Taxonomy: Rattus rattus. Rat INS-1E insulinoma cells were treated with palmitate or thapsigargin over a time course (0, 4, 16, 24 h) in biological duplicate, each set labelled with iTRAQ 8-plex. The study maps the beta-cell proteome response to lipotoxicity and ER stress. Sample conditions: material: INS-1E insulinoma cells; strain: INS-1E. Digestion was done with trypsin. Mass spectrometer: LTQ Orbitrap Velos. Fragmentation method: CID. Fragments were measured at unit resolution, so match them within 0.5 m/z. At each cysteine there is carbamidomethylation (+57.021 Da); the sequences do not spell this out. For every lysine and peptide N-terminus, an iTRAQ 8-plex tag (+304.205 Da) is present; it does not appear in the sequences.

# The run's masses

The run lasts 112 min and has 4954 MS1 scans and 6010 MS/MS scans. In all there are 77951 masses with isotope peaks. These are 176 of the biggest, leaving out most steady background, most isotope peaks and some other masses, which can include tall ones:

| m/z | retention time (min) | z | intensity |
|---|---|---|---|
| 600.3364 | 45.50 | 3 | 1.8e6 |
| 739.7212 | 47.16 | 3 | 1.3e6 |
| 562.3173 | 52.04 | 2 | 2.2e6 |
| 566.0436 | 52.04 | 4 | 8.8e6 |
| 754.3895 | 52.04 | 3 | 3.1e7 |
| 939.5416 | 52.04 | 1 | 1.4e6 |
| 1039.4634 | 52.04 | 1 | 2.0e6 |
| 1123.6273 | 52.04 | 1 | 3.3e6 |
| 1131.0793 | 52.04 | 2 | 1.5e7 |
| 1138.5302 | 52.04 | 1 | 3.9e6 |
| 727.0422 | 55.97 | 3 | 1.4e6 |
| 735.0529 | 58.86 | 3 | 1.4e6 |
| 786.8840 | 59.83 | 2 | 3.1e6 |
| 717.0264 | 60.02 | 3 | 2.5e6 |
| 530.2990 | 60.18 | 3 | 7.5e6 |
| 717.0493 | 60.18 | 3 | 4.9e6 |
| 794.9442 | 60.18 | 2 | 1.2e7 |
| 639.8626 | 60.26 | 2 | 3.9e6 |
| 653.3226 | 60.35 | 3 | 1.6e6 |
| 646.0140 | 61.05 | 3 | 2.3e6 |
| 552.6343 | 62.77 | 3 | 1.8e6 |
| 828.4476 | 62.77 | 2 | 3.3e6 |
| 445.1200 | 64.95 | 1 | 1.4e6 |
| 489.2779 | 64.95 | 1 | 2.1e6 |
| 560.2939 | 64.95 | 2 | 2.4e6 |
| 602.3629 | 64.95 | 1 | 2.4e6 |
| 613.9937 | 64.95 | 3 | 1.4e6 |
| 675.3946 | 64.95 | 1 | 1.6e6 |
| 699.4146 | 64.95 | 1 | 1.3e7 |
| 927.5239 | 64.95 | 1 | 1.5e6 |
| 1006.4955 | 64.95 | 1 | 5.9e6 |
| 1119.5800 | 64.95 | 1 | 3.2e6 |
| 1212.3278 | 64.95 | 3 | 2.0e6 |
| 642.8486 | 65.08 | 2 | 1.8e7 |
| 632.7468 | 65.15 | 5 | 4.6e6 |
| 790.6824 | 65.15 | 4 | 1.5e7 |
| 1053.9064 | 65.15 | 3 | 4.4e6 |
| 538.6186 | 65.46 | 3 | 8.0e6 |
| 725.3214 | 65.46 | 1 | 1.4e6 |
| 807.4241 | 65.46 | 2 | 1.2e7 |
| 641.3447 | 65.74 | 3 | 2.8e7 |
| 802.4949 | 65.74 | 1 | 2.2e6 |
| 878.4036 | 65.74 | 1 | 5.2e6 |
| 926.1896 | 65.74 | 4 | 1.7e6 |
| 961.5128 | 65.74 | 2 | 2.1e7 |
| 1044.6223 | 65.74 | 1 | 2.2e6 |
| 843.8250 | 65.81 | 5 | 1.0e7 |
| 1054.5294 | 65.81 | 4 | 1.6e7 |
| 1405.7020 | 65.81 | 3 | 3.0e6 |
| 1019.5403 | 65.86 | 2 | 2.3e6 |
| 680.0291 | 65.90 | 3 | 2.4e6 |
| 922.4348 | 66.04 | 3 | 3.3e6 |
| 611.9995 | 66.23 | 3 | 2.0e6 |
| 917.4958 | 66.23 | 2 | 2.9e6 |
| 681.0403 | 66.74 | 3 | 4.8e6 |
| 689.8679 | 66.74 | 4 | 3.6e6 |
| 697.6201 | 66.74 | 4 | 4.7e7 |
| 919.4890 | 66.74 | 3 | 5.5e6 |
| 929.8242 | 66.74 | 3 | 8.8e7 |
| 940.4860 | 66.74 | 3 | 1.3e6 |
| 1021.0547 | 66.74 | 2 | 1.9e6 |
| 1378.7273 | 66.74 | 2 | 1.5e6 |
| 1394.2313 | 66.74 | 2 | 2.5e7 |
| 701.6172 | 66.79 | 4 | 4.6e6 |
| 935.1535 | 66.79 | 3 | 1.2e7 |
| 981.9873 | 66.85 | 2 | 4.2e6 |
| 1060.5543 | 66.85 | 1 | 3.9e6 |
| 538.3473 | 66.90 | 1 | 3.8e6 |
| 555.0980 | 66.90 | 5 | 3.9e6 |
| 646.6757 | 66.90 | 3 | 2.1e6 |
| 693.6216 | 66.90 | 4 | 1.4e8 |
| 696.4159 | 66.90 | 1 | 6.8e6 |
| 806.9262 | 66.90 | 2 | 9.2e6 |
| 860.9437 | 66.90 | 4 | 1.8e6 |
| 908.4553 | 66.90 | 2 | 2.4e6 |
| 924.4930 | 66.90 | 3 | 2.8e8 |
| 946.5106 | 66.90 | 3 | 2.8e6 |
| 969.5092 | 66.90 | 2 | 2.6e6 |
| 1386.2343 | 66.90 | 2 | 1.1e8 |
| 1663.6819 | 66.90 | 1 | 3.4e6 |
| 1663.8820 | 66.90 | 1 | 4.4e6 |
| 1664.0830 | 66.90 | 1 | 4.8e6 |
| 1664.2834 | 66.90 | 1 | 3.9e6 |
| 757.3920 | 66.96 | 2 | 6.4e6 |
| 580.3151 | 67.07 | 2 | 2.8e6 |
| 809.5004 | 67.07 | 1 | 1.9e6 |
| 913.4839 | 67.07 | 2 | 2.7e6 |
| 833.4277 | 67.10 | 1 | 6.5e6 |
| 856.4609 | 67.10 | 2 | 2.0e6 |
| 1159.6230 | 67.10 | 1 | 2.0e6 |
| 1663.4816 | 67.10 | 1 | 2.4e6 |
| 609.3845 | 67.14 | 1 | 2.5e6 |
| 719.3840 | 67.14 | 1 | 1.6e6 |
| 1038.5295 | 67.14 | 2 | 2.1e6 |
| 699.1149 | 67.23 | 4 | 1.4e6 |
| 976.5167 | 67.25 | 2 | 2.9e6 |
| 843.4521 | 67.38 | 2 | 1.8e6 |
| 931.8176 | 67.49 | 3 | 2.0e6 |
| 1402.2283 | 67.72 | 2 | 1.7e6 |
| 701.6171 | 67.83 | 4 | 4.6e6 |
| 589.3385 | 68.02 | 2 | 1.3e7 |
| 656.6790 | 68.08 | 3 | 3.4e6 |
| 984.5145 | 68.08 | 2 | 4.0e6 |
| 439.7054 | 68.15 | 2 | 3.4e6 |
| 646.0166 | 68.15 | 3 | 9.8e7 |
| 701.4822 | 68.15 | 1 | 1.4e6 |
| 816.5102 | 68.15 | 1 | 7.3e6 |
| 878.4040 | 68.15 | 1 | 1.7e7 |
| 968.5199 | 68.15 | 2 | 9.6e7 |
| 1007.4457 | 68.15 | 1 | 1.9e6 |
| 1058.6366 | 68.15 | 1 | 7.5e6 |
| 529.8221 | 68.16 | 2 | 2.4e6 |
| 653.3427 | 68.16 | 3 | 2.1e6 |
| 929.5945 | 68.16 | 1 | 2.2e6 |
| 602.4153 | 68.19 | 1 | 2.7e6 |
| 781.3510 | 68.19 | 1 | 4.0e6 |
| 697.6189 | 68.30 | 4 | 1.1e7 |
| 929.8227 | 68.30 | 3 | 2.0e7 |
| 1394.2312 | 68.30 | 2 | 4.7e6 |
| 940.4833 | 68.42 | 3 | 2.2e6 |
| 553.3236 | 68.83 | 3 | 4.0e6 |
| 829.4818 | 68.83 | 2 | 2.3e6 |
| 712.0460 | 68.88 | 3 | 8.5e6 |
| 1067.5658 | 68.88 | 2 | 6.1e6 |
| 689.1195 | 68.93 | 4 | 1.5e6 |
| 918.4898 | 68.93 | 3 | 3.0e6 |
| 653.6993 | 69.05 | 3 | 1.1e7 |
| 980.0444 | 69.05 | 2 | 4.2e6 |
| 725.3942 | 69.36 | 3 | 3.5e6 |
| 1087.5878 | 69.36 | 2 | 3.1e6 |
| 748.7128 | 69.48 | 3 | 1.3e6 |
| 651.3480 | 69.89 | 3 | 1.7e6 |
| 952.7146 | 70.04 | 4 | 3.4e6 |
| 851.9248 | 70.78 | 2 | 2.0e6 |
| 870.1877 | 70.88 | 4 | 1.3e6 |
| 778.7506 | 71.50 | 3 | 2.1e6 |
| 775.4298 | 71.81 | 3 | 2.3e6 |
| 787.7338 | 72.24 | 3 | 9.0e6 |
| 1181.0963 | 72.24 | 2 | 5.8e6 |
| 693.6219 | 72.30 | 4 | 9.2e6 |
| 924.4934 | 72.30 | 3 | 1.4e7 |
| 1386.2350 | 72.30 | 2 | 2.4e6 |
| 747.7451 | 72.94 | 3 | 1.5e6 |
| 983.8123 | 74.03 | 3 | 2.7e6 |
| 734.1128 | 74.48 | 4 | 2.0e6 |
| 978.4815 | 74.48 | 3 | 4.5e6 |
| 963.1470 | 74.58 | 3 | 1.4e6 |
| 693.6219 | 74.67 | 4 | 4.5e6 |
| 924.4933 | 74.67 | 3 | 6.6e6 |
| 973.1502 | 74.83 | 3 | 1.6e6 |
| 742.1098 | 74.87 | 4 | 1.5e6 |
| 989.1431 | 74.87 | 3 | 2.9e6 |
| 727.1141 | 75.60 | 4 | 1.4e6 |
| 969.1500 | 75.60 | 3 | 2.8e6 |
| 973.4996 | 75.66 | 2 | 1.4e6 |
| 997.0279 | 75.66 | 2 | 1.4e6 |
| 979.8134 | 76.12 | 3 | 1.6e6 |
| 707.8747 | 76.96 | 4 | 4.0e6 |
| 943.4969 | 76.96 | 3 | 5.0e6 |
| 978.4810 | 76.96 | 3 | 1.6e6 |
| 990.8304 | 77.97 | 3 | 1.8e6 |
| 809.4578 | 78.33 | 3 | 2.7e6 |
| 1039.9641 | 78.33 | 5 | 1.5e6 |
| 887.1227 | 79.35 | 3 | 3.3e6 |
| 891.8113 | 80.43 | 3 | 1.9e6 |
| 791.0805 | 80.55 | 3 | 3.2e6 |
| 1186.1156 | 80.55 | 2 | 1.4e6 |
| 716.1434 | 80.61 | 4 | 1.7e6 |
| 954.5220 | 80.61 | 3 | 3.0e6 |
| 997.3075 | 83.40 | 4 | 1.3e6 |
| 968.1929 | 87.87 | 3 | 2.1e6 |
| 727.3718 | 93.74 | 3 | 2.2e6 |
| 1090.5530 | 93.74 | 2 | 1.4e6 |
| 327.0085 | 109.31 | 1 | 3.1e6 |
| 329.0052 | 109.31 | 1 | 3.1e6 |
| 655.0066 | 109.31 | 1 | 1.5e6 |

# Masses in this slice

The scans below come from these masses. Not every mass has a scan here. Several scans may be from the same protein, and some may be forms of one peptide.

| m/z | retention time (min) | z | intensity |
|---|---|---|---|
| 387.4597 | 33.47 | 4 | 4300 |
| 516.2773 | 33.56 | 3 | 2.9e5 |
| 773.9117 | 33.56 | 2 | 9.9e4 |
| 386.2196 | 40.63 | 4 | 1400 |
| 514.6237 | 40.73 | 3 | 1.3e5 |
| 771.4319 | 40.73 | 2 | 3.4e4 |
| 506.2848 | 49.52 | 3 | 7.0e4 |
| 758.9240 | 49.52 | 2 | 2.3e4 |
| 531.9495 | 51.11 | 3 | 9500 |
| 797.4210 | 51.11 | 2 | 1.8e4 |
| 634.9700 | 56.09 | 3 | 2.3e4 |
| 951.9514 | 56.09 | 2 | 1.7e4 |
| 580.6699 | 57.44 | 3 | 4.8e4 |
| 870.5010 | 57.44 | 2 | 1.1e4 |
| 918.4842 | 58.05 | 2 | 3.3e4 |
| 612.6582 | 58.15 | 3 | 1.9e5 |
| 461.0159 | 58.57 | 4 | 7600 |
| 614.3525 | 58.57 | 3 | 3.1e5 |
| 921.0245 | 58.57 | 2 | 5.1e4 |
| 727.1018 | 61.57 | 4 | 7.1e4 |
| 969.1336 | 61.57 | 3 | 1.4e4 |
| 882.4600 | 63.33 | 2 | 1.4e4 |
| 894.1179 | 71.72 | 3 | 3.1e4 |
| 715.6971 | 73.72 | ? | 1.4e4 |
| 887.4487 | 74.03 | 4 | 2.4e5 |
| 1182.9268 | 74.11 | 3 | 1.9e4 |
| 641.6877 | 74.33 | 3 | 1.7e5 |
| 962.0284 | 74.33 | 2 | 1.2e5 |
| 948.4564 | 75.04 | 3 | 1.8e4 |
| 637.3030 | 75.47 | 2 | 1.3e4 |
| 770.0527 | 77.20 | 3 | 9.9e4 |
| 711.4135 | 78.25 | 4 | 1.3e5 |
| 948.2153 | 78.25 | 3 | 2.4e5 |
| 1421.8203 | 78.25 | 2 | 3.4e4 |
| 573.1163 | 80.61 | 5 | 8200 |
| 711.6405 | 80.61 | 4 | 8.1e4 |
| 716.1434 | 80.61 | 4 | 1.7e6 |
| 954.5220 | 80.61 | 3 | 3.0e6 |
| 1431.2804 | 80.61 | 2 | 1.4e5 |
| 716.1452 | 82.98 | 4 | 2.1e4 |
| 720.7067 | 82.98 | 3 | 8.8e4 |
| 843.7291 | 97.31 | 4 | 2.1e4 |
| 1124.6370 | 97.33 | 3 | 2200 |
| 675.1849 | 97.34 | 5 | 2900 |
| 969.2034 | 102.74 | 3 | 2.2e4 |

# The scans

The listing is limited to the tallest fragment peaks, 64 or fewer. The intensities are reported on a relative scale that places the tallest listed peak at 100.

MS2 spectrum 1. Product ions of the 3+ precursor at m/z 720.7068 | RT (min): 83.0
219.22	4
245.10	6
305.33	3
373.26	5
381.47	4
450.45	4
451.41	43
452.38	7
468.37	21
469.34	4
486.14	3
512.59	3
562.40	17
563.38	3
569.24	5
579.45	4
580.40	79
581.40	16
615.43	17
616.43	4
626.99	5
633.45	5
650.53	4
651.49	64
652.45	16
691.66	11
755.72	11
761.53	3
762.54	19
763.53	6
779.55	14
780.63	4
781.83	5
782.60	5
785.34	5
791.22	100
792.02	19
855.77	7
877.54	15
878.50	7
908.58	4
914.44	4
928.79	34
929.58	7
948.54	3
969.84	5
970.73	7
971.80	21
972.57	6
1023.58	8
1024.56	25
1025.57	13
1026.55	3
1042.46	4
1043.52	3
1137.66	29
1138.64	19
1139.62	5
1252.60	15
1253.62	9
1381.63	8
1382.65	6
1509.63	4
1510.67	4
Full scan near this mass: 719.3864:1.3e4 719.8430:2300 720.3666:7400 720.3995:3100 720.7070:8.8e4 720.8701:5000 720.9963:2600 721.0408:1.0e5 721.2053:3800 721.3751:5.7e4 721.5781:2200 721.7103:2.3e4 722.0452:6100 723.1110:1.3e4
Leading candidate: YFFDFLDEQAEK (confidence 99%)
Source protein: Plexin-B2 (Plxnb2, A6K7K6, Rattus norvegicus)
Assignments: y1 (451.41), y2 (580.40), y3 (651.49), y4 (779.55), y5 (908.58), y6 (1023.58), y6^2 (512.59), b1 (468.37), b2 (615.43), b3 (762.54), b4 (877.54), b5 (1024.56), b6 (1137.66), b7 (1252.60), b7^2 (626.99), b8^2 (691.66), b9^2 (755.72), b10^2 (791.22), y2-H2O (562.40), y4-H2O (761.53), y1 isotope (452.38), b1 isotope (469.34), y2 isotope (581.40), b2 isotope (616.43), y3 isotope (652.45), b3 isotope (763.53), y4 isotope (780.63), b4 isotope (878.50), b5 isotope (1025.57), b6 isotope (1138.64), b7 isotope (1253.62)

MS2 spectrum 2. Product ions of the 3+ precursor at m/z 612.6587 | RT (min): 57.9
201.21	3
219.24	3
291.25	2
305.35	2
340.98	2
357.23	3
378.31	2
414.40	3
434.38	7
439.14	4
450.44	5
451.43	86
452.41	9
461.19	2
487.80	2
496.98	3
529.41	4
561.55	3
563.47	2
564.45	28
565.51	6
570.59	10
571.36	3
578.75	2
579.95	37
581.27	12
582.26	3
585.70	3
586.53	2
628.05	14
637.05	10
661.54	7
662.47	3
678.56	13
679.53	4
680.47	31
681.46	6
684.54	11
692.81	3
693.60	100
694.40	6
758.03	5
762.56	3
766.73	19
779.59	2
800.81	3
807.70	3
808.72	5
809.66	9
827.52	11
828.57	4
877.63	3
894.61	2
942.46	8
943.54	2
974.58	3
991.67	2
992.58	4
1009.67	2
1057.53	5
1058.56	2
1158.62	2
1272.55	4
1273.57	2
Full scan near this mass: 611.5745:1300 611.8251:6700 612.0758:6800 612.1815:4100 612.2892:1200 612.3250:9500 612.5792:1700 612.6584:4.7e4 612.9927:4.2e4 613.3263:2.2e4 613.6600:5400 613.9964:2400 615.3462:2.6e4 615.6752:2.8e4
Leading candidate: EM[Oxidation]VFDDTNLK (confidence 99%)
Source protein: Tyrosine-protein phosphatase non-receptor type 1 (Ptpn1, P20417, Rattus norvegicus)
Assignments: y1 (451.43), y2 (564.45), y3 (678.56), y4 (779.59), y5 (894.61), y6 (1009.67), b2 (581.27), b3 (680.47), b4 (827.52), b5 (942.46), b6 (1057.53), b6^2 (529.41), b7 (1158.62), b7^2 (579.95), b8 (1272.55), b8^2 (637.05), b9^2 (693.60), y3-NH3 (661.54), y4-NH3 (762.56), y6-NH3 (992.58), b8-H2O^2 (628.05), b9-H2O^2 (684.54), y1 isotope (452.41), y2 isotope (565.51), b2 isotope (582.26), y3 isotope (679.53), b3 isotope (681.46), b4 isotope (828.57), b5 isotope (943.54), b6 isotope (1058.56), b8 isotope (1273.57)

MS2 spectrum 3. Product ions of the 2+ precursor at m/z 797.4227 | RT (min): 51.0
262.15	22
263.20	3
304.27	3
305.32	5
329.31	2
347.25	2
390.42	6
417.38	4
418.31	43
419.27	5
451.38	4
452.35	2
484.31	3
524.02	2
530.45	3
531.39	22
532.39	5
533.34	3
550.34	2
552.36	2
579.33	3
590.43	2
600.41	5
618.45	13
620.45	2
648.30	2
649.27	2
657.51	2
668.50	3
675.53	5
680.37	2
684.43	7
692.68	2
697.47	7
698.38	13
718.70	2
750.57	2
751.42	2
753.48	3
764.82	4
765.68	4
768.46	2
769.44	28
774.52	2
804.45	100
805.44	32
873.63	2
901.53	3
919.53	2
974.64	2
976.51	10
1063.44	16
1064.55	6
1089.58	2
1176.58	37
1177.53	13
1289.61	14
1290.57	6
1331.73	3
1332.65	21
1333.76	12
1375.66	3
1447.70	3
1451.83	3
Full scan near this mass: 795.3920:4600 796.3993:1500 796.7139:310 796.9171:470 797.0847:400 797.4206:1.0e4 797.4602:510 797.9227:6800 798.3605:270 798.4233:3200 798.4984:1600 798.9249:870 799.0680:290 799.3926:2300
Leading candidate: ILSGDPSSGVDSR (confidence 99%)
Source protein: Dual E2 ubiquitin-conjugating enzyme/E3 ubiquitin-protein ligase BIRC6 (Birc6, A0A0G2JZ53, Rattus norvegicus)
Assignments: y2 (262.15), y6 (620.45), y8 (804.45), y9 (919.53), y10 (976.51), y11 (1063.44), y12 (1176.58), b1 (418.31), b2 (531.39), b3 (618.45), b4 (675.53), b7 (974.64), b11 (1332.65), y9-H2O (901.53), b3-H2O (600.41), b4-H2O (657.51), a1 (390.42), a3 (590.43), b1 isotope (419.27), y8 isotope (805.44), y11 isotope (1064.55), y12 isotope (1177.53), b11 isotope (1333.76)

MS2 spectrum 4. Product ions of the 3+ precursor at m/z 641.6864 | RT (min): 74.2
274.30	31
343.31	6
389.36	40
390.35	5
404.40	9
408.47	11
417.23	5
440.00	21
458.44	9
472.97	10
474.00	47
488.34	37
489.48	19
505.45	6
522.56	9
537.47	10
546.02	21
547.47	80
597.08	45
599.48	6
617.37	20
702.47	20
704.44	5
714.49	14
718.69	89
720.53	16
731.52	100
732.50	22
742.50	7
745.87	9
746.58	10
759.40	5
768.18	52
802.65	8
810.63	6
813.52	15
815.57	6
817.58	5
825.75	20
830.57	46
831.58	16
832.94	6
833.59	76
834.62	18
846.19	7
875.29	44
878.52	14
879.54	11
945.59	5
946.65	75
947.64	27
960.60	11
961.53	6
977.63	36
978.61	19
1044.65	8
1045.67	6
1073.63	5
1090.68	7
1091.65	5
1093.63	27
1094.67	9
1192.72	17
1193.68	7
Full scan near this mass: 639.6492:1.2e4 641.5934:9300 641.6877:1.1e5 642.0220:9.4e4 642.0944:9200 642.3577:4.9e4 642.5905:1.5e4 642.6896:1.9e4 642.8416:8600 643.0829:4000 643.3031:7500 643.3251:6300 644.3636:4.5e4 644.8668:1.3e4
Leading candidate: VNDSILFVNEVDVR (confidence 99%)
Source protein: Disks large homolog 4 (Dlg4, P31016, Rattus norvegicus)
Assignments: y2 (274.30), y3 (389.36), y4 (488.34), y5 (617.37), y6 (731.52), y7 (830.57), y8 (977.63), y9 (1090.68), y9^2 (546.02), b1 (404.40), b4 (720.53), b5 (833.59), b6 (946.65), b6^2 (474.00), b7 (1093.63), b7^2 (547.47), b8 (1192.72), b8^2 (597.08), b10^2 (718.69), b11^2 (768.18), b12^2 (825.75), b13^2 (875.29), y5-H2O (599.48), y6-NH3 (714.49), y7-NH3 (813.52), y8-NH3 (960.60), y9-NH3 (1073.63), b4-H2O (702.47), b5-H2O (815.57), y3 isotope (390.35), y6 isotope (732.50), y7 isotope (831.58), b5 isotope (834.62), b6 isotope (947.64), y8-NH3 isotope (961.53), y8 isotope (978.61), y9 isotope (1091.65), b7 isotope (1094.67), b8 isotope (1193.68)

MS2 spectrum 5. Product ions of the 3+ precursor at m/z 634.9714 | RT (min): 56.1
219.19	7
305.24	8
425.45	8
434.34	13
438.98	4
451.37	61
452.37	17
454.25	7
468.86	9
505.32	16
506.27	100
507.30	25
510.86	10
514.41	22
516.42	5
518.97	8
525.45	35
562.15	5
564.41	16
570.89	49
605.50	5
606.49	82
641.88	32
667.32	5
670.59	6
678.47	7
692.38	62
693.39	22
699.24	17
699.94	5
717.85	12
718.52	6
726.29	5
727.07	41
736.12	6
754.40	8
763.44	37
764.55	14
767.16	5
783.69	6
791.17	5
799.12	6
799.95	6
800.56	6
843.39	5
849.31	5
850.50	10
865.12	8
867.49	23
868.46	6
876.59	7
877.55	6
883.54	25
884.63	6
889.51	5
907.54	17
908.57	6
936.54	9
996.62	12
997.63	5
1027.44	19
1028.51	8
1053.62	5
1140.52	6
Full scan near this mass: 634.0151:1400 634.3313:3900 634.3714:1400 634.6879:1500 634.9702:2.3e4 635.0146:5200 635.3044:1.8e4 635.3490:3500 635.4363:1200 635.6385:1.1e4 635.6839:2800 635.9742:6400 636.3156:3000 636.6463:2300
Leading candidate: SDCSLCLAADPAYR (confidence 99%)
Source protein: Plexin-B2 (Plxnb2, A6K7K6, Rattus norvegicus)
Assignments: y4 (506.27), y6 (692.38), y7 (763.44), y8 (876.59), y8^2 (438.98), y9^2 (518.97), b3 (667.32), b4 (754.40), b5 (867.49), b5^2 (434.34), b6 (1027.44), b6^2 (514.41), b7 (1140.52), b7^2 (570.89), b8^2 (606.49), b9^2 (641.88), b13^2 (865.12), b10^2 or y12^2 (699.24), y6 isotope (693.39), y7 isotope (764.55), b5 isotope (868.46), b6 isotope (1028.51)

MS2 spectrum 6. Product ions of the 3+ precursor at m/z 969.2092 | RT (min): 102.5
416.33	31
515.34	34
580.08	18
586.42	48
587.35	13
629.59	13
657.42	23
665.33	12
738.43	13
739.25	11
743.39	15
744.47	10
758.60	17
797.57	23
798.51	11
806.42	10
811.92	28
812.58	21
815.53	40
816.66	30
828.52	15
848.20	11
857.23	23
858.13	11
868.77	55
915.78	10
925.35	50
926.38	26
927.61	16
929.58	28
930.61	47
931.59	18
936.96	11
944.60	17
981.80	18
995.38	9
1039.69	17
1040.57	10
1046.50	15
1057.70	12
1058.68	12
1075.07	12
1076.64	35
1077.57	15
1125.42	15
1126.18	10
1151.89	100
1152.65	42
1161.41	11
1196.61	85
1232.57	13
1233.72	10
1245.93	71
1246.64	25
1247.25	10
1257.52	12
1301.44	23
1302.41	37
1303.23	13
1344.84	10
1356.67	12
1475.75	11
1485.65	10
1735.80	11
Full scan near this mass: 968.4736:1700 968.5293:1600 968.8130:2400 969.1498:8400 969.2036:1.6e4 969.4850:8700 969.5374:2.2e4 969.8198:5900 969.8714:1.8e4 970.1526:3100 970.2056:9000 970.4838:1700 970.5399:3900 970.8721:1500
Leading candidate: IVVQGEPGDEFFIILEGTAAVLQR (confidence 90%)
Source protein: cAMP-dependent protein kinase type I-alpha regulatory subunit (Prkar1a, P09456, Rattus norvegicus)
Assignments: y3 (416.33), y4 (515.34), y5 (586.42), y6 (657.42), y7 (758.60), y8 (815.53), y9 (944.60), y10 (1057.70), b6 (930.61), b11 (1475.75), b12^2 (811.92), b13^2 (868.77), b14^2 (925.35), b15^2 (981.80), b18^2 (1125.42), b20^2 (1196.61), b21^2 (1245.93), b22^2 (1302.41), y8-H2O (797.57), y10-H2O (1039.69), b19-H2O^2 (1151.89), y5 isotope (587.35), b6 isotope (931.59)

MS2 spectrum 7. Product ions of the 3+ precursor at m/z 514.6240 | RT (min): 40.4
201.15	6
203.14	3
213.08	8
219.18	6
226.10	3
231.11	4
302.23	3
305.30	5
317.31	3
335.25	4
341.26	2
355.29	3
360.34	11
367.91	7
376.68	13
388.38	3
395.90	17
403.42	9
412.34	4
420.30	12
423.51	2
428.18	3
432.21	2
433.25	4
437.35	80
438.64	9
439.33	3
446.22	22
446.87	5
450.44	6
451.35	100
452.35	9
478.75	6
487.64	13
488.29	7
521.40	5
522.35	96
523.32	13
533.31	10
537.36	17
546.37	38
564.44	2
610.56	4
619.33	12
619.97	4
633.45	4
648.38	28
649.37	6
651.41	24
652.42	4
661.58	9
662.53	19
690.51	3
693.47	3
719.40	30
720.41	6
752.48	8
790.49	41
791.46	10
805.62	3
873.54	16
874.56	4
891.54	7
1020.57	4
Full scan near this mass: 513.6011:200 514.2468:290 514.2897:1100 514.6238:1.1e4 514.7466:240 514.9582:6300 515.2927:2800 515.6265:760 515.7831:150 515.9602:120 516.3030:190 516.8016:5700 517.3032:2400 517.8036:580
Leading candidate: DIDAATEAK (confidence 99%)
Source protein: Oxysterol-binding protein (Osbpl9, A0A8I6ANM6, Rattus norvegicus)
Assignments: y1 (451.35), y2 (522.35), y3 (651.41), y4 (752.48), y4^2 (376.68), y5^2 (412.34), b1 (420.30), b2 (533.31), b3 (648.38), b4 (719.40), b4^2 (360.34), b5 (790.49), b5^2 (395.90), b6 (891.54), b6^2 (446.22), b7 (1020.57), b8^2 (546.37), y3-H2O (633.45), y5-H2O^2 (403.42), b6-H2O (873.54), b6-H2O^2 (437.35), b8-H2O^2 (537.36), y1 isotope (452.35), y2 isotope (523.32), b3 isotope (649.37), y3 isotope (652.42), b4 isotope (720.41), b5 isotope (791.46), b6-H2O isotope (874.56)

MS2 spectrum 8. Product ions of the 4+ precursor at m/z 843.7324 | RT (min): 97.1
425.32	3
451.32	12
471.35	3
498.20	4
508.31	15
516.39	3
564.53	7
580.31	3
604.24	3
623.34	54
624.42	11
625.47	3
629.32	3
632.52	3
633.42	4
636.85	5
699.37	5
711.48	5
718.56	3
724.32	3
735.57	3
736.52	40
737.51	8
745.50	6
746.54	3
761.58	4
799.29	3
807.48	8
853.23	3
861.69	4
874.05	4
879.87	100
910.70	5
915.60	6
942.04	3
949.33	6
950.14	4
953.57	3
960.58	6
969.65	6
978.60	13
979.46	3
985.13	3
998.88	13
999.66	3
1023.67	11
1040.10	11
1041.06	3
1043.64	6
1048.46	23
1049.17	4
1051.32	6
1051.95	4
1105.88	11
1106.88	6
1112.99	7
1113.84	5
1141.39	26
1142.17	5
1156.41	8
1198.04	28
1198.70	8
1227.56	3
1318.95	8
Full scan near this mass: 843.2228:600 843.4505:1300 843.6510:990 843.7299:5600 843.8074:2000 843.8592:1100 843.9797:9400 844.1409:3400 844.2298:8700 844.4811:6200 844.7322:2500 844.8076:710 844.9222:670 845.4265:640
Leading candidate: TGAIVDVPVGDELLGRVVDALGNAIDGK (confidence 99%)
Source protein: ATP synthase F(1) complex subunit alpha, mitochondrial (Atp5f1a, P15999, Rattus norvegicus)
Assignments: y1 (451.32), y2 (508.31), y3 (623.34), y4 (736.52), y5 (807.48), y7 (978.60), b17^2 (998.88), b18^2 (1048.46), b19^2 (1105.88), b20^2 (1141.39), b3-H2O (516.39), y3 isotope (624.42), y4 isotope (737.51), y7 isotope (979.46)

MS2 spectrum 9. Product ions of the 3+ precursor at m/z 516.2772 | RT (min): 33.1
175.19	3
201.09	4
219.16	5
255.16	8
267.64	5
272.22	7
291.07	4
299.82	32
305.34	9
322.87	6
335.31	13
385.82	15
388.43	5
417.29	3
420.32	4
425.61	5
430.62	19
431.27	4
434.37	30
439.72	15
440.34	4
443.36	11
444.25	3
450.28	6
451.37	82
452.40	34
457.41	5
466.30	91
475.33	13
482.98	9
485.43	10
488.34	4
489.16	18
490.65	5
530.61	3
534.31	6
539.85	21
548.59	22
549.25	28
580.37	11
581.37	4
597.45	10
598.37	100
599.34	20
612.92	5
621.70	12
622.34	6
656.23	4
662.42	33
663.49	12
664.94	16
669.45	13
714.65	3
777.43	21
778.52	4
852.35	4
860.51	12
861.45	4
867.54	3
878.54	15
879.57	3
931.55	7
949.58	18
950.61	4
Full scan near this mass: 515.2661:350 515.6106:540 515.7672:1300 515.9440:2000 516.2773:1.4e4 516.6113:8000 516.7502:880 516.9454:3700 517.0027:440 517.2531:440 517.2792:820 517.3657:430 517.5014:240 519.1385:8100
Leading candidate: EDIDTAM[Oxidation]K (confidence 99%)
Source protein: Hydroxyacyl-coenzyme A dehydrogenase, mitochondrial (Hadh, Q9WVK7, Rattus norvegicus)
Assignments: y1 (451.37), y2 (598.37), y2^2 (299.82), y3 (669.45), y3^2 (335.31), y4^2 (385.82), y5^2 (443.36), b3 (662.42), b4 (777.43), b5 (878.54), b5^2 (439.72), b6 (949.58), b6^2 (475.33), y2-H2O (580.37), y5-H2O (867.54), b5-H2O (860.51), b6-H2O (931.55), b6-H2O^2 (466.30), b7-H2O^2 (539.85), b1 or y1-NH3 (434.37), y1 isotope (452.40), y2 isotope (599.34), b3 isotope (663.49), b4 isotope (778.52), b5-H2O isotope (861.45), b5 isotope (879.57), b6 isotope (950.61)

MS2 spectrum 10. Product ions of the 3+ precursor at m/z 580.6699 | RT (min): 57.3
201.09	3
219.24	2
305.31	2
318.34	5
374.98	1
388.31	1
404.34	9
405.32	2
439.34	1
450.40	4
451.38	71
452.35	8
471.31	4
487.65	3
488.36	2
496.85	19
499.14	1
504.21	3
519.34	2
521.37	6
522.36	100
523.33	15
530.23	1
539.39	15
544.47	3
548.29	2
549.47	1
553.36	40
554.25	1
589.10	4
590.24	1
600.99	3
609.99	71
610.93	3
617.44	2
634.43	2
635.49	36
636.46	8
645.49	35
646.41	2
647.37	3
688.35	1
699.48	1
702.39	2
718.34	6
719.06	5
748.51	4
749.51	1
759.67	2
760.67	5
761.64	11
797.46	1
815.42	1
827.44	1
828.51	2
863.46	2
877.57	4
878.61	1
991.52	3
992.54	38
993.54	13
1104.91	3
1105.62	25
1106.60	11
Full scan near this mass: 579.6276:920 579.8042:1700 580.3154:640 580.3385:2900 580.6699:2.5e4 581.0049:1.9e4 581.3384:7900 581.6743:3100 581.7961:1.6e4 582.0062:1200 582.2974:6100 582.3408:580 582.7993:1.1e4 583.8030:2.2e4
Leading candidate: VDQTEDILAK (confidence 99%)
Source protein: Hydroxyacyl-coenzyme A dehydrogenase, mitochondrial (Hadh, Q9WVK7, Rattus norvegicus)
Assignments: y1 (451.38), y2 (522.36), y3 (635.49), y3^2 (318.34), b1 (404.34), b2 (519.34), b3 (647.37), b5 (877.57), b6 (992.54), b7 (1105.62), b7^2 (553.36), b8^2 (609.99), b9^2 (645.49), y3-H2O (617.44), b7-H2O^2 (544.47), b8-H2O^2 (600.99), y6^2 or b6^2 (496.85), b1 isotope (405.32), y1 isotope (452.35), y2 isotope (523.33), y3 isotope (636.46), b5 isotope (878.61), b6 isotope (993.54), b7 isotope (1106.60)

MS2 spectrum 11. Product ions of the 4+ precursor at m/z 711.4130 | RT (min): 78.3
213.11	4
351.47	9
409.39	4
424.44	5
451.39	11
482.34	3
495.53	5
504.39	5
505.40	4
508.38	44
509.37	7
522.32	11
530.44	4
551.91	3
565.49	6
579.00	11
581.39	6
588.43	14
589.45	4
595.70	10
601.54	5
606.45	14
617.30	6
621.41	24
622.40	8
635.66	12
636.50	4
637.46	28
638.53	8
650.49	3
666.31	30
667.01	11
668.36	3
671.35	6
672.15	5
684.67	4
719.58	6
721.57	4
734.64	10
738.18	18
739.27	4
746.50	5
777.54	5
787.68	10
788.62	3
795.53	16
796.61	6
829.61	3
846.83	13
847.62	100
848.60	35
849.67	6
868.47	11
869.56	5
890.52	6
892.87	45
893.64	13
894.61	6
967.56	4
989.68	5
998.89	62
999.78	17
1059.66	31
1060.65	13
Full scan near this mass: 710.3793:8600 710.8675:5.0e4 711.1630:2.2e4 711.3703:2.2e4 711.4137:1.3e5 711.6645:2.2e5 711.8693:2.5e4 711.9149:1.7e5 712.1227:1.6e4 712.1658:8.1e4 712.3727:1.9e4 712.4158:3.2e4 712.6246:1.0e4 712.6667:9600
Leading candidate: SLTLQPDPIVVPGDVIVSAEGK (confidence 99%)
Source protein: Ganglioside GM2 activator (Gm2a, A0A8I6A5G9, Rattus norvegicus)
Assignments: y1 (451.39), y2 (508.38), y3 (637.46), y5 (795.53), y7^2 (504.39), y12^2 (738.18), y13^2 (787.68), y15^2 (892.87), y17^2 (998.89), b3 (606.45), b4 (719.58), b5 (847.62), b7 (1059.66), b8^2 (579.00), b9^2 (635.66), b11^2 (734.64), y5-H2O (777.54), b3-H2O (588.43), b5-H2O (829.61), y2 isotope (509.37), b3-H2O isotope (589.45), y3 isotope (638.53), y5 isotope (796.61), b5 isotope (848.60), b7 isotope (1060.65)

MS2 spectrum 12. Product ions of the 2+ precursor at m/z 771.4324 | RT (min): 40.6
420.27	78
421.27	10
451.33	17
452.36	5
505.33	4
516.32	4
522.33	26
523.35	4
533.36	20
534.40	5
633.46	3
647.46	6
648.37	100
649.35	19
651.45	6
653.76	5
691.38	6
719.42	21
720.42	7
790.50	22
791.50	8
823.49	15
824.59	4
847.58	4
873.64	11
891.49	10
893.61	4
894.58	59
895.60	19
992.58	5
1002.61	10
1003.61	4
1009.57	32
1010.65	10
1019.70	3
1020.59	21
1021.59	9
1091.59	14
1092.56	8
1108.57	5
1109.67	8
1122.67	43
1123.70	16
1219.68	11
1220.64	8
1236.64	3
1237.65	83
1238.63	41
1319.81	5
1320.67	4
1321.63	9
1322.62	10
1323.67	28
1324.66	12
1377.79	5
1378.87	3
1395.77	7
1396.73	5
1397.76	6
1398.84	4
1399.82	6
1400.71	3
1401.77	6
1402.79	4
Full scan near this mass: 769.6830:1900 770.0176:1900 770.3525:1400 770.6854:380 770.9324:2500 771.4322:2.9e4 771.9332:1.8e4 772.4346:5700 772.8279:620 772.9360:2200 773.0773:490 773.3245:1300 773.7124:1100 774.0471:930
The same neutral mass as scan 7, in a different charge state and at about the same time. The peaks in common include scan 7's b3, b4, b5, b6, b7, y1, y2 and y3.
Leading candidate: DIDAATEAK (confidence 99%)
Source protein: Oxysterol-binding protein (Osbpl9, A0A8I6ANM6, Rattus norvegicus)
Assignments: y1 (451.33), y2 (522.33), y3 (651.45), y5 (823.49), y6 (894.58), y7 (1009.57), y8 (1122.67), b1 (420.27), b2 (533.36), b3 (648.37), b4 (719.42), b5 (790.50), b6 (891.49), b7 (1020.59), b8 (1091.59), y3-H2O (633.46), b2-NH3 (516.32), b7-H2O (1002.61), a4 (691.38), b1 isotope (421.27), y1 isotope (452.36), y2 isotope (523.35), b2 isotope (534.40), b3 isotope (649.35), b4 isotope (720.42), b5 isotope (791.50), y5 isotope (824.59), y6 isotope (895.60), b7-H2O isotope (1003.61), y7 isotope (1010.65), b7 isotope (1021.59), b8 isotope (1092.56), y8 isotope (1123.70)

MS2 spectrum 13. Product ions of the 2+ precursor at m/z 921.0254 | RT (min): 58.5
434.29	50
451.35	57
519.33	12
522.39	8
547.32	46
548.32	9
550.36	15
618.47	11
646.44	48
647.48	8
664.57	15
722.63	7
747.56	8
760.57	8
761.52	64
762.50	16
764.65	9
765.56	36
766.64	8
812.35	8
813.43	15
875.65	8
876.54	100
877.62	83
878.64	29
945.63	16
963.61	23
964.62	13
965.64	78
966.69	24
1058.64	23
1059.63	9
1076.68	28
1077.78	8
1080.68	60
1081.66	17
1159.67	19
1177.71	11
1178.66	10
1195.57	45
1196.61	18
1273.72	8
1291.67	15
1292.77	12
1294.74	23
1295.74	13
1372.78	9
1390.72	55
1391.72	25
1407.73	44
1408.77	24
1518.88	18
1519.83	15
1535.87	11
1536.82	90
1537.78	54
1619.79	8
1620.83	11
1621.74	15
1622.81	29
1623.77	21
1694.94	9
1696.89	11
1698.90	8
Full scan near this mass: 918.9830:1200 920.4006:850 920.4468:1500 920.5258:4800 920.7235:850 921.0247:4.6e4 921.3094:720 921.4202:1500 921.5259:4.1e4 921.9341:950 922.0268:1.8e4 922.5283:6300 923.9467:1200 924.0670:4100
Leading candidate: ELVDDSITNVK (confidence 99%)
Source protein: Protein-L-isoaspartate(D-aspartate) O-methyltransferase (Pcmt1, P22062, Rattus norvegicus)
Assignments: y1 (451.35), y2 (550.36), y3 (664.57), y4 (765.56), y5 (878.64), y6 (965.64), y7 (1080.68), y8 (1195.57), y9 (1294.74), y10 (1407.73), b1 (434.29), b2 (547.32), b3 (646.44), b4 (761.52), b5 (876.54), b6 (963.61), b7 (1076.68), b8 (1177.71), b9 (1291.67), b10 (1390.72), y4-H2O (747.56), b7-H2O (1058.64), b8-H2O (1159.67), b9-H2O (1273.72), b10-H2O (1372.78), a2 (519.33), a3 (618.47), b2 isotope (548.32), b4 isotope (762.50), y4 isotope (766.64), b6 isotope (964.62), y6 isotope (966.69), b7-H2O isotope (1059.63), b7 isotope (1077.78), y7 isotope (1081.66), y8 isotope (1196.61), b9 isotope (1292.77), y9 isotope (1295.74), b10 isotope (1391.72), y10 isotope (1408.77)

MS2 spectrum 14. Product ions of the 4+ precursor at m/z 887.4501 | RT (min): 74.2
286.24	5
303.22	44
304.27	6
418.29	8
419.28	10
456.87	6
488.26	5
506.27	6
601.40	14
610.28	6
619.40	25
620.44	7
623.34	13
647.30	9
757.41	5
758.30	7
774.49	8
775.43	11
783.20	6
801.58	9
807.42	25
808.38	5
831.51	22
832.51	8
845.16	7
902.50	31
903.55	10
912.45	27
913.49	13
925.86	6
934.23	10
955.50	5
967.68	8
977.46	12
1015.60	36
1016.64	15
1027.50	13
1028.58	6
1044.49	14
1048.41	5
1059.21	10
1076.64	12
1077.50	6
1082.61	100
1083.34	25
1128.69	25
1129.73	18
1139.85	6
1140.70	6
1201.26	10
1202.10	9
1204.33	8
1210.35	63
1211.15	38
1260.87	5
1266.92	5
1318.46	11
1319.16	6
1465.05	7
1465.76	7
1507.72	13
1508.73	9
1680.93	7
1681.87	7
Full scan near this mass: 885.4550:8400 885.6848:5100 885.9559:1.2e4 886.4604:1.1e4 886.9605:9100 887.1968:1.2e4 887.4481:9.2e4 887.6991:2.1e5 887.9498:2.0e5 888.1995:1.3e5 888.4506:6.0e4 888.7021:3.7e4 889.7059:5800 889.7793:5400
Leading candidate: NSLPDALLPNLLDRTPNEEIDHQNDDQR (confidence 99%)
Source protein: Dedicator of cytokinesis 7 (Dock7, A0A8I6ACL2, Rattus norvegicus)
Assignments: y2 (303.22), y3 (418.29), y5 (647.30), y6 (775.43), y7 (912.45), y7^2 (456.87), y8 (1027.50), y15^2 (934.23), y15^3 (623.34), y20^2 (1210.35), y20^3 (807.42), y21^2 (1266.92), y25^2 (1465.05), b1 (419.28), b2 (506.27), b3 (619.40), b5 (831.51), b6 (902.50), b7 (1015.60), b8 (1128.69), b13 (1680.93), b18^2 (1139.85), b19^2 (1204.33), b20^2 (1260.87), b21^2 (1318.46), b24^2 (1507.72), b26^3 (1082.61), y2-NH3 (286.24), y6-H2O (757.41), y6-NH3 (758.30), y20-H2O^2 (1201.26), b2-H2O (488.26), b3-H2O (601.40), b3 isotope (620.44), b5 isotope (832.51), b6 isotope (903.55), y7 isotope (913.49), b7 isotope (1016.64), y8 isotope (1028.58), b8 isotope (1129.73), b13 isotope (1681.87)

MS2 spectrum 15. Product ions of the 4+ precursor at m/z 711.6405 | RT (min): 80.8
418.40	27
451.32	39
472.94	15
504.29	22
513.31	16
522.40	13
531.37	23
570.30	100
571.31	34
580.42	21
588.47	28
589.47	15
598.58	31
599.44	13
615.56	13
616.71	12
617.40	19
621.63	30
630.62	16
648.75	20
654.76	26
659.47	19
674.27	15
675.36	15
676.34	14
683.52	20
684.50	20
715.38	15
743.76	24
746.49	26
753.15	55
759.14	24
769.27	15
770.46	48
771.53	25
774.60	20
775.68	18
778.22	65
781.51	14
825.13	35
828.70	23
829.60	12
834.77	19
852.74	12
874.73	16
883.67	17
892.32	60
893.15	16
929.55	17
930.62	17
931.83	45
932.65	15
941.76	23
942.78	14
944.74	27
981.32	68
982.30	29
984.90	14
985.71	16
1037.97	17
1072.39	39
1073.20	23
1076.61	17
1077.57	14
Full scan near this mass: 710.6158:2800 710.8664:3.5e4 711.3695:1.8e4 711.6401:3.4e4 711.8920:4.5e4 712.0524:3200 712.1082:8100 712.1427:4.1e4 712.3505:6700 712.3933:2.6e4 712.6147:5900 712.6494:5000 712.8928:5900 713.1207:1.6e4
Leading candidate: ILGADTSVDLEETGRVLSIGD[Dehydrated]GIAR (confidence 75%) or ILGADTSVDLEETGRVLS[Dehydrated]IGDGIAR (confidence 5%)
Source protein: ATP synthase F(1) complex subunit alpha, mitochondrial (Atp5f1a, P15999, Rattus norvegicus), if the peptide is right
Assignments (best match): y5 (513.31), y6 (570.30), y7 (683.52), y8 (770.46), y12^2 (598.58), y15^2 (778.22), y16^2 (834.77), y17^2 (892.32), y18^2 (941.76), y22^3 (753.15), b1 (418.40), b3 (588.47), b4 (659.47), b13^2 (825.13), b15^2 (931.83), b16^2 (981.32), b5 or b12^2 (774.60), y6 isotope (571.31), y8 isotope (771.53)

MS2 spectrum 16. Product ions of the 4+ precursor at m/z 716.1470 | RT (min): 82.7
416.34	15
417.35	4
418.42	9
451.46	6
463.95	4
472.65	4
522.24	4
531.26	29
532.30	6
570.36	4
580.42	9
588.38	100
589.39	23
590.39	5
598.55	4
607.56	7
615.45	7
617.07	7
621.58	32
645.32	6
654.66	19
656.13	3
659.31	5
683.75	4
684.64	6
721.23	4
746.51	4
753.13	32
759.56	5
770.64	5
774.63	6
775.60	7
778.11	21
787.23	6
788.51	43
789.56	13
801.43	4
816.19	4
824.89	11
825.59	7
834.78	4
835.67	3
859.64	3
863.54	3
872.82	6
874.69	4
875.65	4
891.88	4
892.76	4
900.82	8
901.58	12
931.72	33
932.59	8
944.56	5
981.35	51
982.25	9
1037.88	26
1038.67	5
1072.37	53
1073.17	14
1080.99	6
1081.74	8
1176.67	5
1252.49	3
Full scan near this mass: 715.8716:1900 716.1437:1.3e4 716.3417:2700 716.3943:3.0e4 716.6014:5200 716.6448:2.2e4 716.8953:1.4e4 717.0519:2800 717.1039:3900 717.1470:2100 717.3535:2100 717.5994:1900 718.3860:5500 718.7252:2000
Leading candidate: ILGADTSVDLEETGRVLSIGDGIAR (confidence 90%)
Source protein: ATP synthase F(1) complex subunit alpha, mitochondrial (Atp5f1a, P15999, Rattus norvegicus)
Assignments: y4 (416.34), y5 (531.26), y6 (588.38), y8 (788.51), y9 (901.58), y12^2 (607.56), y15^2 (787.23), b1 (418.42), b9 (1176.67), b13^2 (824.89), b15^2 (931.72), b16^2 (981.35), b17^2 (1037.88), b7-H2O (944.56), b18-H2O^2 (1072.37), y23^3 or y15-H2O^2 (778.11), y4 isotope (417.35), y5 isotope (532.30), y6 isotope (589.39), y8 isotope (789.56)

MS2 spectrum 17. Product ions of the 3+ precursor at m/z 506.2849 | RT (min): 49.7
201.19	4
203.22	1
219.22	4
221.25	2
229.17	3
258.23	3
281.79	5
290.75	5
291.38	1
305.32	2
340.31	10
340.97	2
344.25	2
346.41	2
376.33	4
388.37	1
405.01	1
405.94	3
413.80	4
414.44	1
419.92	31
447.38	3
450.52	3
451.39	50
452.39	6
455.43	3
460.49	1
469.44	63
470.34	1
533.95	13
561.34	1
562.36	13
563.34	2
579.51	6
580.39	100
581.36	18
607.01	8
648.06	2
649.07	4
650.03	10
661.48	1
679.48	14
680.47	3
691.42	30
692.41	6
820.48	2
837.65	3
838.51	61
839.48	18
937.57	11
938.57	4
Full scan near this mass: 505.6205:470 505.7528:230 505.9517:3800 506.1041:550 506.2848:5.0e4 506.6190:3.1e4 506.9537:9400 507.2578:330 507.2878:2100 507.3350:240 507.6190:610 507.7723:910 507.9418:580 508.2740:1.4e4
Leading candidate: AADEFVEK (confidence 99%)
Source protein: Hydroxyacyl-coenzyme A dehydrogenase, mitochondrial (Hadh, Q9WVK7, Rattus norvegicus)
Assignments: y1 (451.39), y2 (580.39), y2^2 (290.75), y3 (679.48), y3^2 (340.31), y4^2 (413.80), b1 (376.33), b2 (447.38), b3 (562.36), b4 (691.42), b4^2 (346.41), b5 (838.51), b5^2 (419.92), b6 (937.57), b6^2 (469.44), b7^2 (533.95), y1 isotope (452.39), b3 isotope (563.34), y2 isotope (581.36), y3 isotope (680.47), b4 isotope (692.41), b5 isotope (839.48)

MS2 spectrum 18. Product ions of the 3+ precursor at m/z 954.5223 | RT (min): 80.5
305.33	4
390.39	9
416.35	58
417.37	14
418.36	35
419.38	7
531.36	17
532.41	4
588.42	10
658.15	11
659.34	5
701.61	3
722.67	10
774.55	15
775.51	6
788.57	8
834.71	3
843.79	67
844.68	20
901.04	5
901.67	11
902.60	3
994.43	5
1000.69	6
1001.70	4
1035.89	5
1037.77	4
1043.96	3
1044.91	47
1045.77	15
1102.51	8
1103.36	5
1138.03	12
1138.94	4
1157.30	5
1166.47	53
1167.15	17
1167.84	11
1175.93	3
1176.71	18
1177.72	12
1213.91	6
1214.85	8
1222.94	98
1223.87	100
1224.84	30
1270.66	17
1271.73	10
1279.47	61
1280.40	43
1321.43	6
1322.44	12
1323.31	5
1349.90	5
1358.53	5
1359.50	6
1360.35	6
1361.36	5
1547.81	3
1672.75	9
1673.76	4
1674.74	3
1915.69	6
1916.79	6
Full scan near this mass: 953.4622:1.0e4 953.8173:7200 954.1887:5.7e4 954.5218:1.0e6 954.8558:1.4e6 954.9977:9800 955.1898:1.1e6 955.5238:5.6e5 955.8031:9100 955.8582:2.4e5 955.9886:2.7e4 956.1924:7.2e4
The same neutral mass as scan 16, in a different charge state, but 2 min earlier. Shared peaks include that scan's b1, b9, b17^2, y4, y5, y8 and y9.
Leading candidate: ILGADTSVDLEETGRVLSIGDGIAR (confidence 99%)
Source protein: ATP synthase F(1) complex subunit alpha, mitochondrial (Atp5f1a, P15999, Rattus norvegicus)
Assignments: y4 (416.35), y5 (531.36), y8 (788.57), y9 (901.67), y10 (1000.69), y13^2 (658.15), y14^2 (722.67), y16^2 (843.79), y17^2 (901.04), y20^2 (1044.91), y24^2 (1222.94), b1 (418.36), b5 (774.55), b9 (1176.71), b12 (1547.81), b17^2 (1037.77), b21^2 (1223.87), y16-H2O^2 (834.71), b21-H2O^2 (1214.85), a1 (390.39), y6 or b3 (588.42), b19^2 or y22^2 (1138.03), b20^2 or y23^2 (1166.47), y4 isotope (417.37), b1 isotope (419.38), y5 isotope (532.41), b5 isotope (775.51), y9 isotope (902.60), y10 isotope (1001.70), b9 isotope (1177.72)

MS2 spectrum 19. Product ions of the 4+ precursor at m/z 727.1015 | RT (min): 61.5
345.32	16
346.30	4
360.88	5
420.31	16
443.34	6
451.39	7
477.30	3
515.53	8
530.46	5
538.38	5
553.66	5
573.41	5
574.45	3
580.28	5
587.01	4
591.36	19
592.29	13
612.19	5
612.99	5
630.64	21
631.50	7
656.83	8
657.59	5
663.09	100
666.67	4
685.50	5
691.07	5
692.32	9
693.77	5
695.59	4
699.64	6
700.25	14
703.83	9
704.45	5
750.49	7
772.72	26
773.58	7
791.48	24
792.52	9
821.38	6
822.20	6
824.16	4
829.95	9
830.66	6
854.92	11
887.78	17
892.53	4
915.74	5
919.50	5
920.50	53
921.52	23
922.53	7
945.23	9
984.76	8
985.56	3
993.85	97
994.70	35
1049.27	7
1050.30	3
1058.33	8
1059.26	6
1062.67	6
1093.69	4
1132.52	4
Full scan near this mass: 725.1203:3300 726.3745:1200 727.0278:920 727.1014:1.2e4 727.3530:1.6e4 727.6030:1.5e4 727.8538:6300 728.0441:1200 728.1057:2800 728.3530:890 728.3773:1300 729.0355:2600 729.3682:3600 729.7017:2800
Leading candidate: DGNEAEPDDDHFSIGVSSRLDGLR (confidence 99%)
Source protein: RISC-loading complex subunit TARBP2 (Tarbp2, Q3SWU0, Rattus norvegicus)
Assignments: y3 (345.32), y13^2 (703.83), y14^3 (515.53), y15^2 (829.95), y16^2 (887.78), y17^2 (945.23), y18^2 (993.85), y18^3 (663.09), y20^2 (1093.69), b1 (420.31), b2 (477.30), b3 (591.36), b5 (791.48), b6 (920.50), b8 (1132.52), a6 (892.53), y12^2 or y17^3 (630.64), y14^2 or y21^3 (772.72), y18-H2O^2 or y9-H2O (984.76), b5 isotope (792.52), b6 isotope (921.52)

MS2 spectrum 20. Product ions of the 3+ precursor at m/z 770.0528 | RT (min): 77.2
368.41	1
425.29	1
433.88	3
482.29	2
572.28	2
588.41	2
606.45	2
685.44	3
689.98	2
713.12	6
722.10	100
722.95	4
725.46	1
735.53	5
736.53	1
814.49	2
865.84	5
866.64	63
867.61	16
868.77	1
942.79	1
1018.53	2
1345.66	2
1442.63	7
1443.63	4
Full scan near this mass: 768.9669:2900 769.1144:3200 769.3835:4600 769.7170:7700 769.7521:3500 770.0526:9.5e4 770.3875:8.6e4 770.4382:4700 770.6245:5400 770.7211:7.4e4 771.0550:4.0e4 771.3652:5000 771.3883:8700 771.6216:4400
Leading candidate: TISFIPPDGDFELM[Oxidation]SYR (confidence 90%)
Source protein: AP-1 complex subunit mu-2 (Ap1m2, D3ZRP6, Rattus norvegicus)
Assignments: y3 (425.29), y4 (572.28), y5 (685.44), y6 (814.49), y11 (1345.66), y12 (1442.63), y12^2 (722.10), b3 (606.45), b5 (866.64), b5^2 (433.88), y12-H2O^2 (713.12), b4-H2O (735.53), b4-H2O isotope (736.53), b5 isotope (867.61), y12 isotope (1443.63)

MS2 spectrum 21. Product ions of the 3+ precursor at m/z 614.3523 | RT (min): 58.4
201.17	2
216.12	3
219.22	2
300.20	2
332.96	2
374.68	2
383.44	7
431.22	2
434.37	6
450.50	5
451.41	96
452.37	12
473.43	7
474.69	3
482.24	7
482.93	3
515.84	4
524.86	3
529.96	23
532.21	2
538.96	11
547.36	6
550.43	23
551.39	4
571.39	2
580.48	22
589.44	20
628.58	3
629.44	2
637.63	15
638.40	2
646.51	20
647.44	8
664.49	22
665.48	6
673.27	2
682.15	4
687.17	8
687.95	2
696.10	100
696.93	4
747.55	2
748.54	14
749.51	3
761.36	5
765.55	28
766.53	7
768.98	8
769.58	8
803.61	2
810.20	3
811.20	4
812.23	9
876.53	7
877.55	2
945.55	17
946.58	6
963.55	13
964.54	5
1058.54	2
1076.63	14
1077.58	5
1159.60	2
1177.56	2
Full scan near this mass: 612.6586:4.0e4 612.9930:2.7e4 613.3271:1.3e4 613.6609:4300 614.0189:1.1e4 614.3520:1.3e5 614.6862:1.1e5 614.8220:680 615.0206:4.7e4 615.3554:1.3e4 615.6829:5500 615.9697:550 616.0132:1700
The same neutral mass as scan 13, at another charge and at about the same time. The peaks in common include scan 13's b4, b5, b6, b7, y1, y2, y3 and y4.
Leading candidate: ELVDDSITNVK (confidence 99%)
Source protein: Protein-L-isoaspartate(D-aspartate) O-methyltransferase (Pcmt1, P22062, Rattus norvegicus)
Assignments: y1 (451.41), y2 (550.43), y3 (664.49), y4 (765.55), y4^2 (383.44), b2 (547.36), b4 (761.36), b5 (876.53), b6 (963.55), b6^2 (482.24), b7 (1076.63), b7^2 (538.96), b10^2 (696.10), y4-NH3 (748.54), b6-H2O (945.55), b6-H2O^2 (473.43), b7-H2O^2 (529.96), b8-H2O^2 (580.48), b9-H2O^2 (637.63), b8^2 or y8-H2O^2 (589.44), b3 or b9^2 (646.51), y1 isotope (452.37), y2 isotope (551.39), y3 isotope (665.48), y4-NH3 isotope (749.51), y4 isotope (766.53), b5 isotope (877.55), b6-H2O isotope (946.58), b6 isotope (964.54), b7 isotope (1077.58)

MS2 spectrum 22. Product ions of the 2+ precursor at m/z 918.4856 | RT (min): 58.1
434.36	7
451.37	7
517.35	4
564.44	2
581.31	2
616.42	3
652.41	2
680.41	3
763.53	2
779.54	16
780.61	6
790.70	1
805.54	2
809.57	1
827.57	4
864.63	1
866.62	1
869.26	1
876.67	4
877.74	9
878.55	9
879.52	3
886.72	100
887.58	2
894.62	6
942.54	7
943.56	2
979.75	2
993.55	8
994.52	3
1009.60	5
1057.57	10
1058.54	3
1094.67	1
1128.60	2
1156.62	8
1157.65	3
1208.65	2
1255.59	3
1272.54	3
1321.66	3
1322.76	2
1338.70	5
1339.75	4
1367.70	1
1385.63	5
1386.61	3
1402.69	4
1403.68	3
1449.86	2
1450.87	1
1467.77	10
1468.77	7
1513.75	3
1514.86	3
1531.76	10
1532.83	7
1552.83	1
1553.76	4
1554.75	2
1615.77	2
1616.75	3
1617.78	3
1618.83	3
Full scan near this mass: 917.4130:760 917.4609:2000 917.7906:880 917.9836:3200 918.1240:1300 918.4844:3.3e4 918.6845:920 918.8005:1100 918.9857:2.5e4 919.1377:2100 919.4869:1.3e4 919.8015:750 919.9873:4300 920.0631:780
Same neutral mass as scan 2, in a different charge state and at about the same time. Recurring here: scan 2's b5, b6, b8, y1, y2, y4, y5 and y6.
Leading candidate: EM[Oxidation]VFDDTNLK (confidence 99%)
Source protein: Tyrosine-protein phosphatase non-receptor type 1 (Ptpn1, P20417, Rattus norvegicus)
Assignments: y1 (451.37), y2 (564.44), y4 (779.54), y5 (894.62), y6 (1009.60), y7 (1156.62), y9 (1402.69), b2 (581.31), b3 (680.41), b4 (827.57), b5 (942.54), b6 (1057.57), b8 (1272.54), b9 (1385.63), y5-H2O (876.67), b8-NH3 (1255.59), b9-H2O (1367.70), a3 (652.41), y4 isotope (780.61), b5 isotope (943.56), b6 isotope (1058.54), y7 isotope (1157.65), b9 isotope (1386.61), y9 isotope (1403.68)

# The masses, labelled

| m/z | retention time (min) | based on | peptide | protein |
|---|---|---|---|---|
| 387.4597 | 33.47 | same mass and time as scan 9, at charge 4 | EDIDTAM[Oxidation]K | Hadh |
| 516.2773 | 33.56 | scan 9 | EDIDTAM[Oxidation]K | Hadh |
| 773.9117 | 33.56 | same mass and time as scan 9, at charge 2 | EDIDTAM[Oxidation]K | Hadh |
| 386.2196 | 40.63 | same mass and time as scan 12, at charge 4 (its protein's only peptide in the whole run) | DIDAATEAK | Osbpl9 (rests on one peptide) |
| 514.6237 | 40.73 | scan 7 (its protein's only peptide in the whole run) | DIDAATEAK | Osbpl9 (rests on one peptide) |
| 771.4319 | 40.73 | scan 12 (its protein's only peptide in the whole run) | DIDAATEAK | Osbpl9 (rests on one peptide) |
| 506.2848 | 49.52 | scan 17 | AADEFVEK | Hadh |
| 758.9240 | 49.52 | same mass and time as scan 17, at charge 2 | AADEFVEK | Hadh |
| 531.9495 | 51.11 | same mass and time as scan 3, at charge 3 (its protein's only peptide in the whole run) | ILSGDPSSGVDSR | Birc6 (rests on one peptide) |
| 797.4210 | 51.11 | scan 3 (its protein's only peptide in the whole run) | ILSGDPSSGVDSR | Birc6 (rests on one peptide) |
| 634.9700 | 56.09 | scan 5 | SDCSLCLAADPAYR | Plxnb2 |
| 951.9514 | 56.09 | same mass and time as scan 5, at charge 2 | SDCSLCLAADPAYR | Plxnb2 |
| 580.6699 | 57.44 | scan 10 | VDQTEDILAK | Hadh |
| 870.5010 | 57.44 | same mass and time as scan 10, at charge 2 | VDQTEDILAK | Hadh |
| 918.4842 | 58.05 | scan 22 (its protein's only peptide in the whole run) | EM[Oxidation]VFDDTNLK | Ptpn1 (rests on one peptide) |
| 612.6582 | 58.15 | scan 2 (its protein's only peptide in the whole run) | EM[Oxidation]VFDDTNLK | Ptpn1 (rests on one peptide) |
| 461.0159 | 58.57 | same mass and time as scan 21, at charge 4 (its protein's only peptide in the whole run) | ELVDDSITNVK | Pcmt1 (rests on one peptide) |
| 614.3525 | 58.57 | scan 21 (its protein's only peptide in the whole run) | ELVDDSITNVK | Pcmt1 (rests on one peptide) |
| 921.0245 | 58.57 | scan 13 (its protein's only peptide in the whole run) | ELVDDSITNVK | Pcmt1 (rests on one peptide) |
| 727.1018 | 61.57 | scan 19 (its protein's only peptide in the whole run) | DGNEAEPDDDHFSIGVSSRLDGLR | Tarbp2 (rests on one peptide) |
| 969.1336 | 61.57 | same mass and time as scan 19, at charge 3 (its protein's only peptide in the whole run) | DGNEAEPDDDHFSIGVSSRLDGLR | Tarbp2 (rests on one peptide) |
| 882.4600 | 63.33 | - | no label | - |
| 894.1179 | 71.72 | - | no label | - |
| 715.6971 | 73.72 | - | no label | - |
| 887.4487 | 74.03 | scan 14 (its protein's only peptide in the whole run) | NSLPDALLPNLLDRTPNEEIDHQNDDQR | Dock7 (rests on one peptide) |
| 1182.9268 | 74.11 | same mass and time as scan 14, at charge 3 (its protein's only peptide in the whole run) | NSLPDALLPNLLDRTPNEEIDHQNDDQR | Dock7 (rests on one peptide) |
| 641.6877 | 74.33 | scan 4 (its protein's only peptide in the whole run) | VNDSILFVNEVDVR | Dlg4 (rests on one peptide) |
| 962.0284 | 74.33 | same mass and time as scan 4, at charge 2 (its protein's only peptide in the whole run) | VNDSILFVNEVDVR | Dlg4 (rests on one peptide) |
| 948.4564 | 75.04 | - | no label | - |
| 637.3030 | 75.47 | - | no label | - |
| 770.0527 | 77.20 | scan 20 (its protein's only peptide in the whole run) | TISFIPPDGDFELM[Oxidation]SYR | Ap1m2 (rests on one peptide) |
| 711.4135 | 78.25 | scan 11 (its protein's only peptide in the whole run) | SLTLQPDPIVVPGDVIVSAEGK | Gm2a (rests on one peptide) |
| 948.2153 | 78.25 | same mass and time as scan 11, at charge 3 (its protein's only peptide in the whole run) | SLTLQPDPIVVPGDVIVSAEGK | Gm2a (rests on one peptide) |
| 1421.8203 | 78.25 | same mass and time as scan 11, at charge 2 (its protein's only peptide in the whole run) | SLTLQPDPIVVPGDVIVSAEGK | Gm2a (rests on one peptide) |
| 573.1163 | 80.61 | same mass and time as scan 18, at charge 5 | ILGADTSVDLEETGRVLSIGDGIAR | Atp5f1a |
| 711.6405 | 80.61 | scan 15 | ILGADTSVDLEETGRVLSIGD[Dehydrated]GIAR (uncertain) | Atp5f1a, if the peptide is right |
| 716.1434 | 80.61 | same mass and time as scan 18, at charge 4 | ILGADTSVDLEETGRVLSIGDGIAR | Atp5f1a |
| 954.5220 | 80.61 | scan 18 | ILGADTSVDLEETGRVLSIGDGIAR | Atp5f1a |
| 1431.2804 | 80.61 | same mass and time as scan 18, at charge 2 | ILGADTSVDLEETGRVLSIGDGIAR | Atp5f1a |
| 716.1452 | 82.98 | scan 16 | ILGADTSVDLEETGRVLSIGDGIAR | Atp5f1a |
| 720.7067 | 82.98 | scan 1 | YFFDFLDEQAEK | Plxnb2 |
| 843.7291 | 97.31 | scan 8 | TGAIVDVPVGDELLGRVVDALGNAIDGK | Atp5f1a |
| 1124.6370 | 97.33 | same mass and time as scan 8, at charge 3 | TGAIVDVPVGDELLGRVVDALGNAIDGK | Atp5f1a |
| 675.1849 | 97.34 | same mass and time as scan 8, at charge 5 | TGAIVDVPVGDELLGRVVDALGNAIDGK | Atp5f1a |
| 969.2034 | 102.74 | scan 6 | IVVQGEPGDEFFIILEGTAAVLQR | Prkar1a |

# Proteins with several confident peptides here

- Scans 1 and 5: 2 peptides of Plexin-B2 (Plxnb2, A6K7K6, Rattus norvegicus). These scans cover residues 767-780 and 1659-1670 of its 1841 residues.
- Scans 8, 16 and 18: 2 peptides of ATP synthase F(1) complex subunit alpha, mitochondrial (Atp5f1a, P15999, Rattus norvegicus). These scans cover residues 59-83 and 134-161 of its 553 residues. Scan 15 may belong here too.
- Scans 9, 10 and 17: 3 peptides of Hydroxyacyl-coenzyme A dehydrogenase, mitochondrial (Hadh, Q9WVK7, Rattus norvegicus). These scans cover residues 56-65, 88-95 and 242-249 of its 314 residues.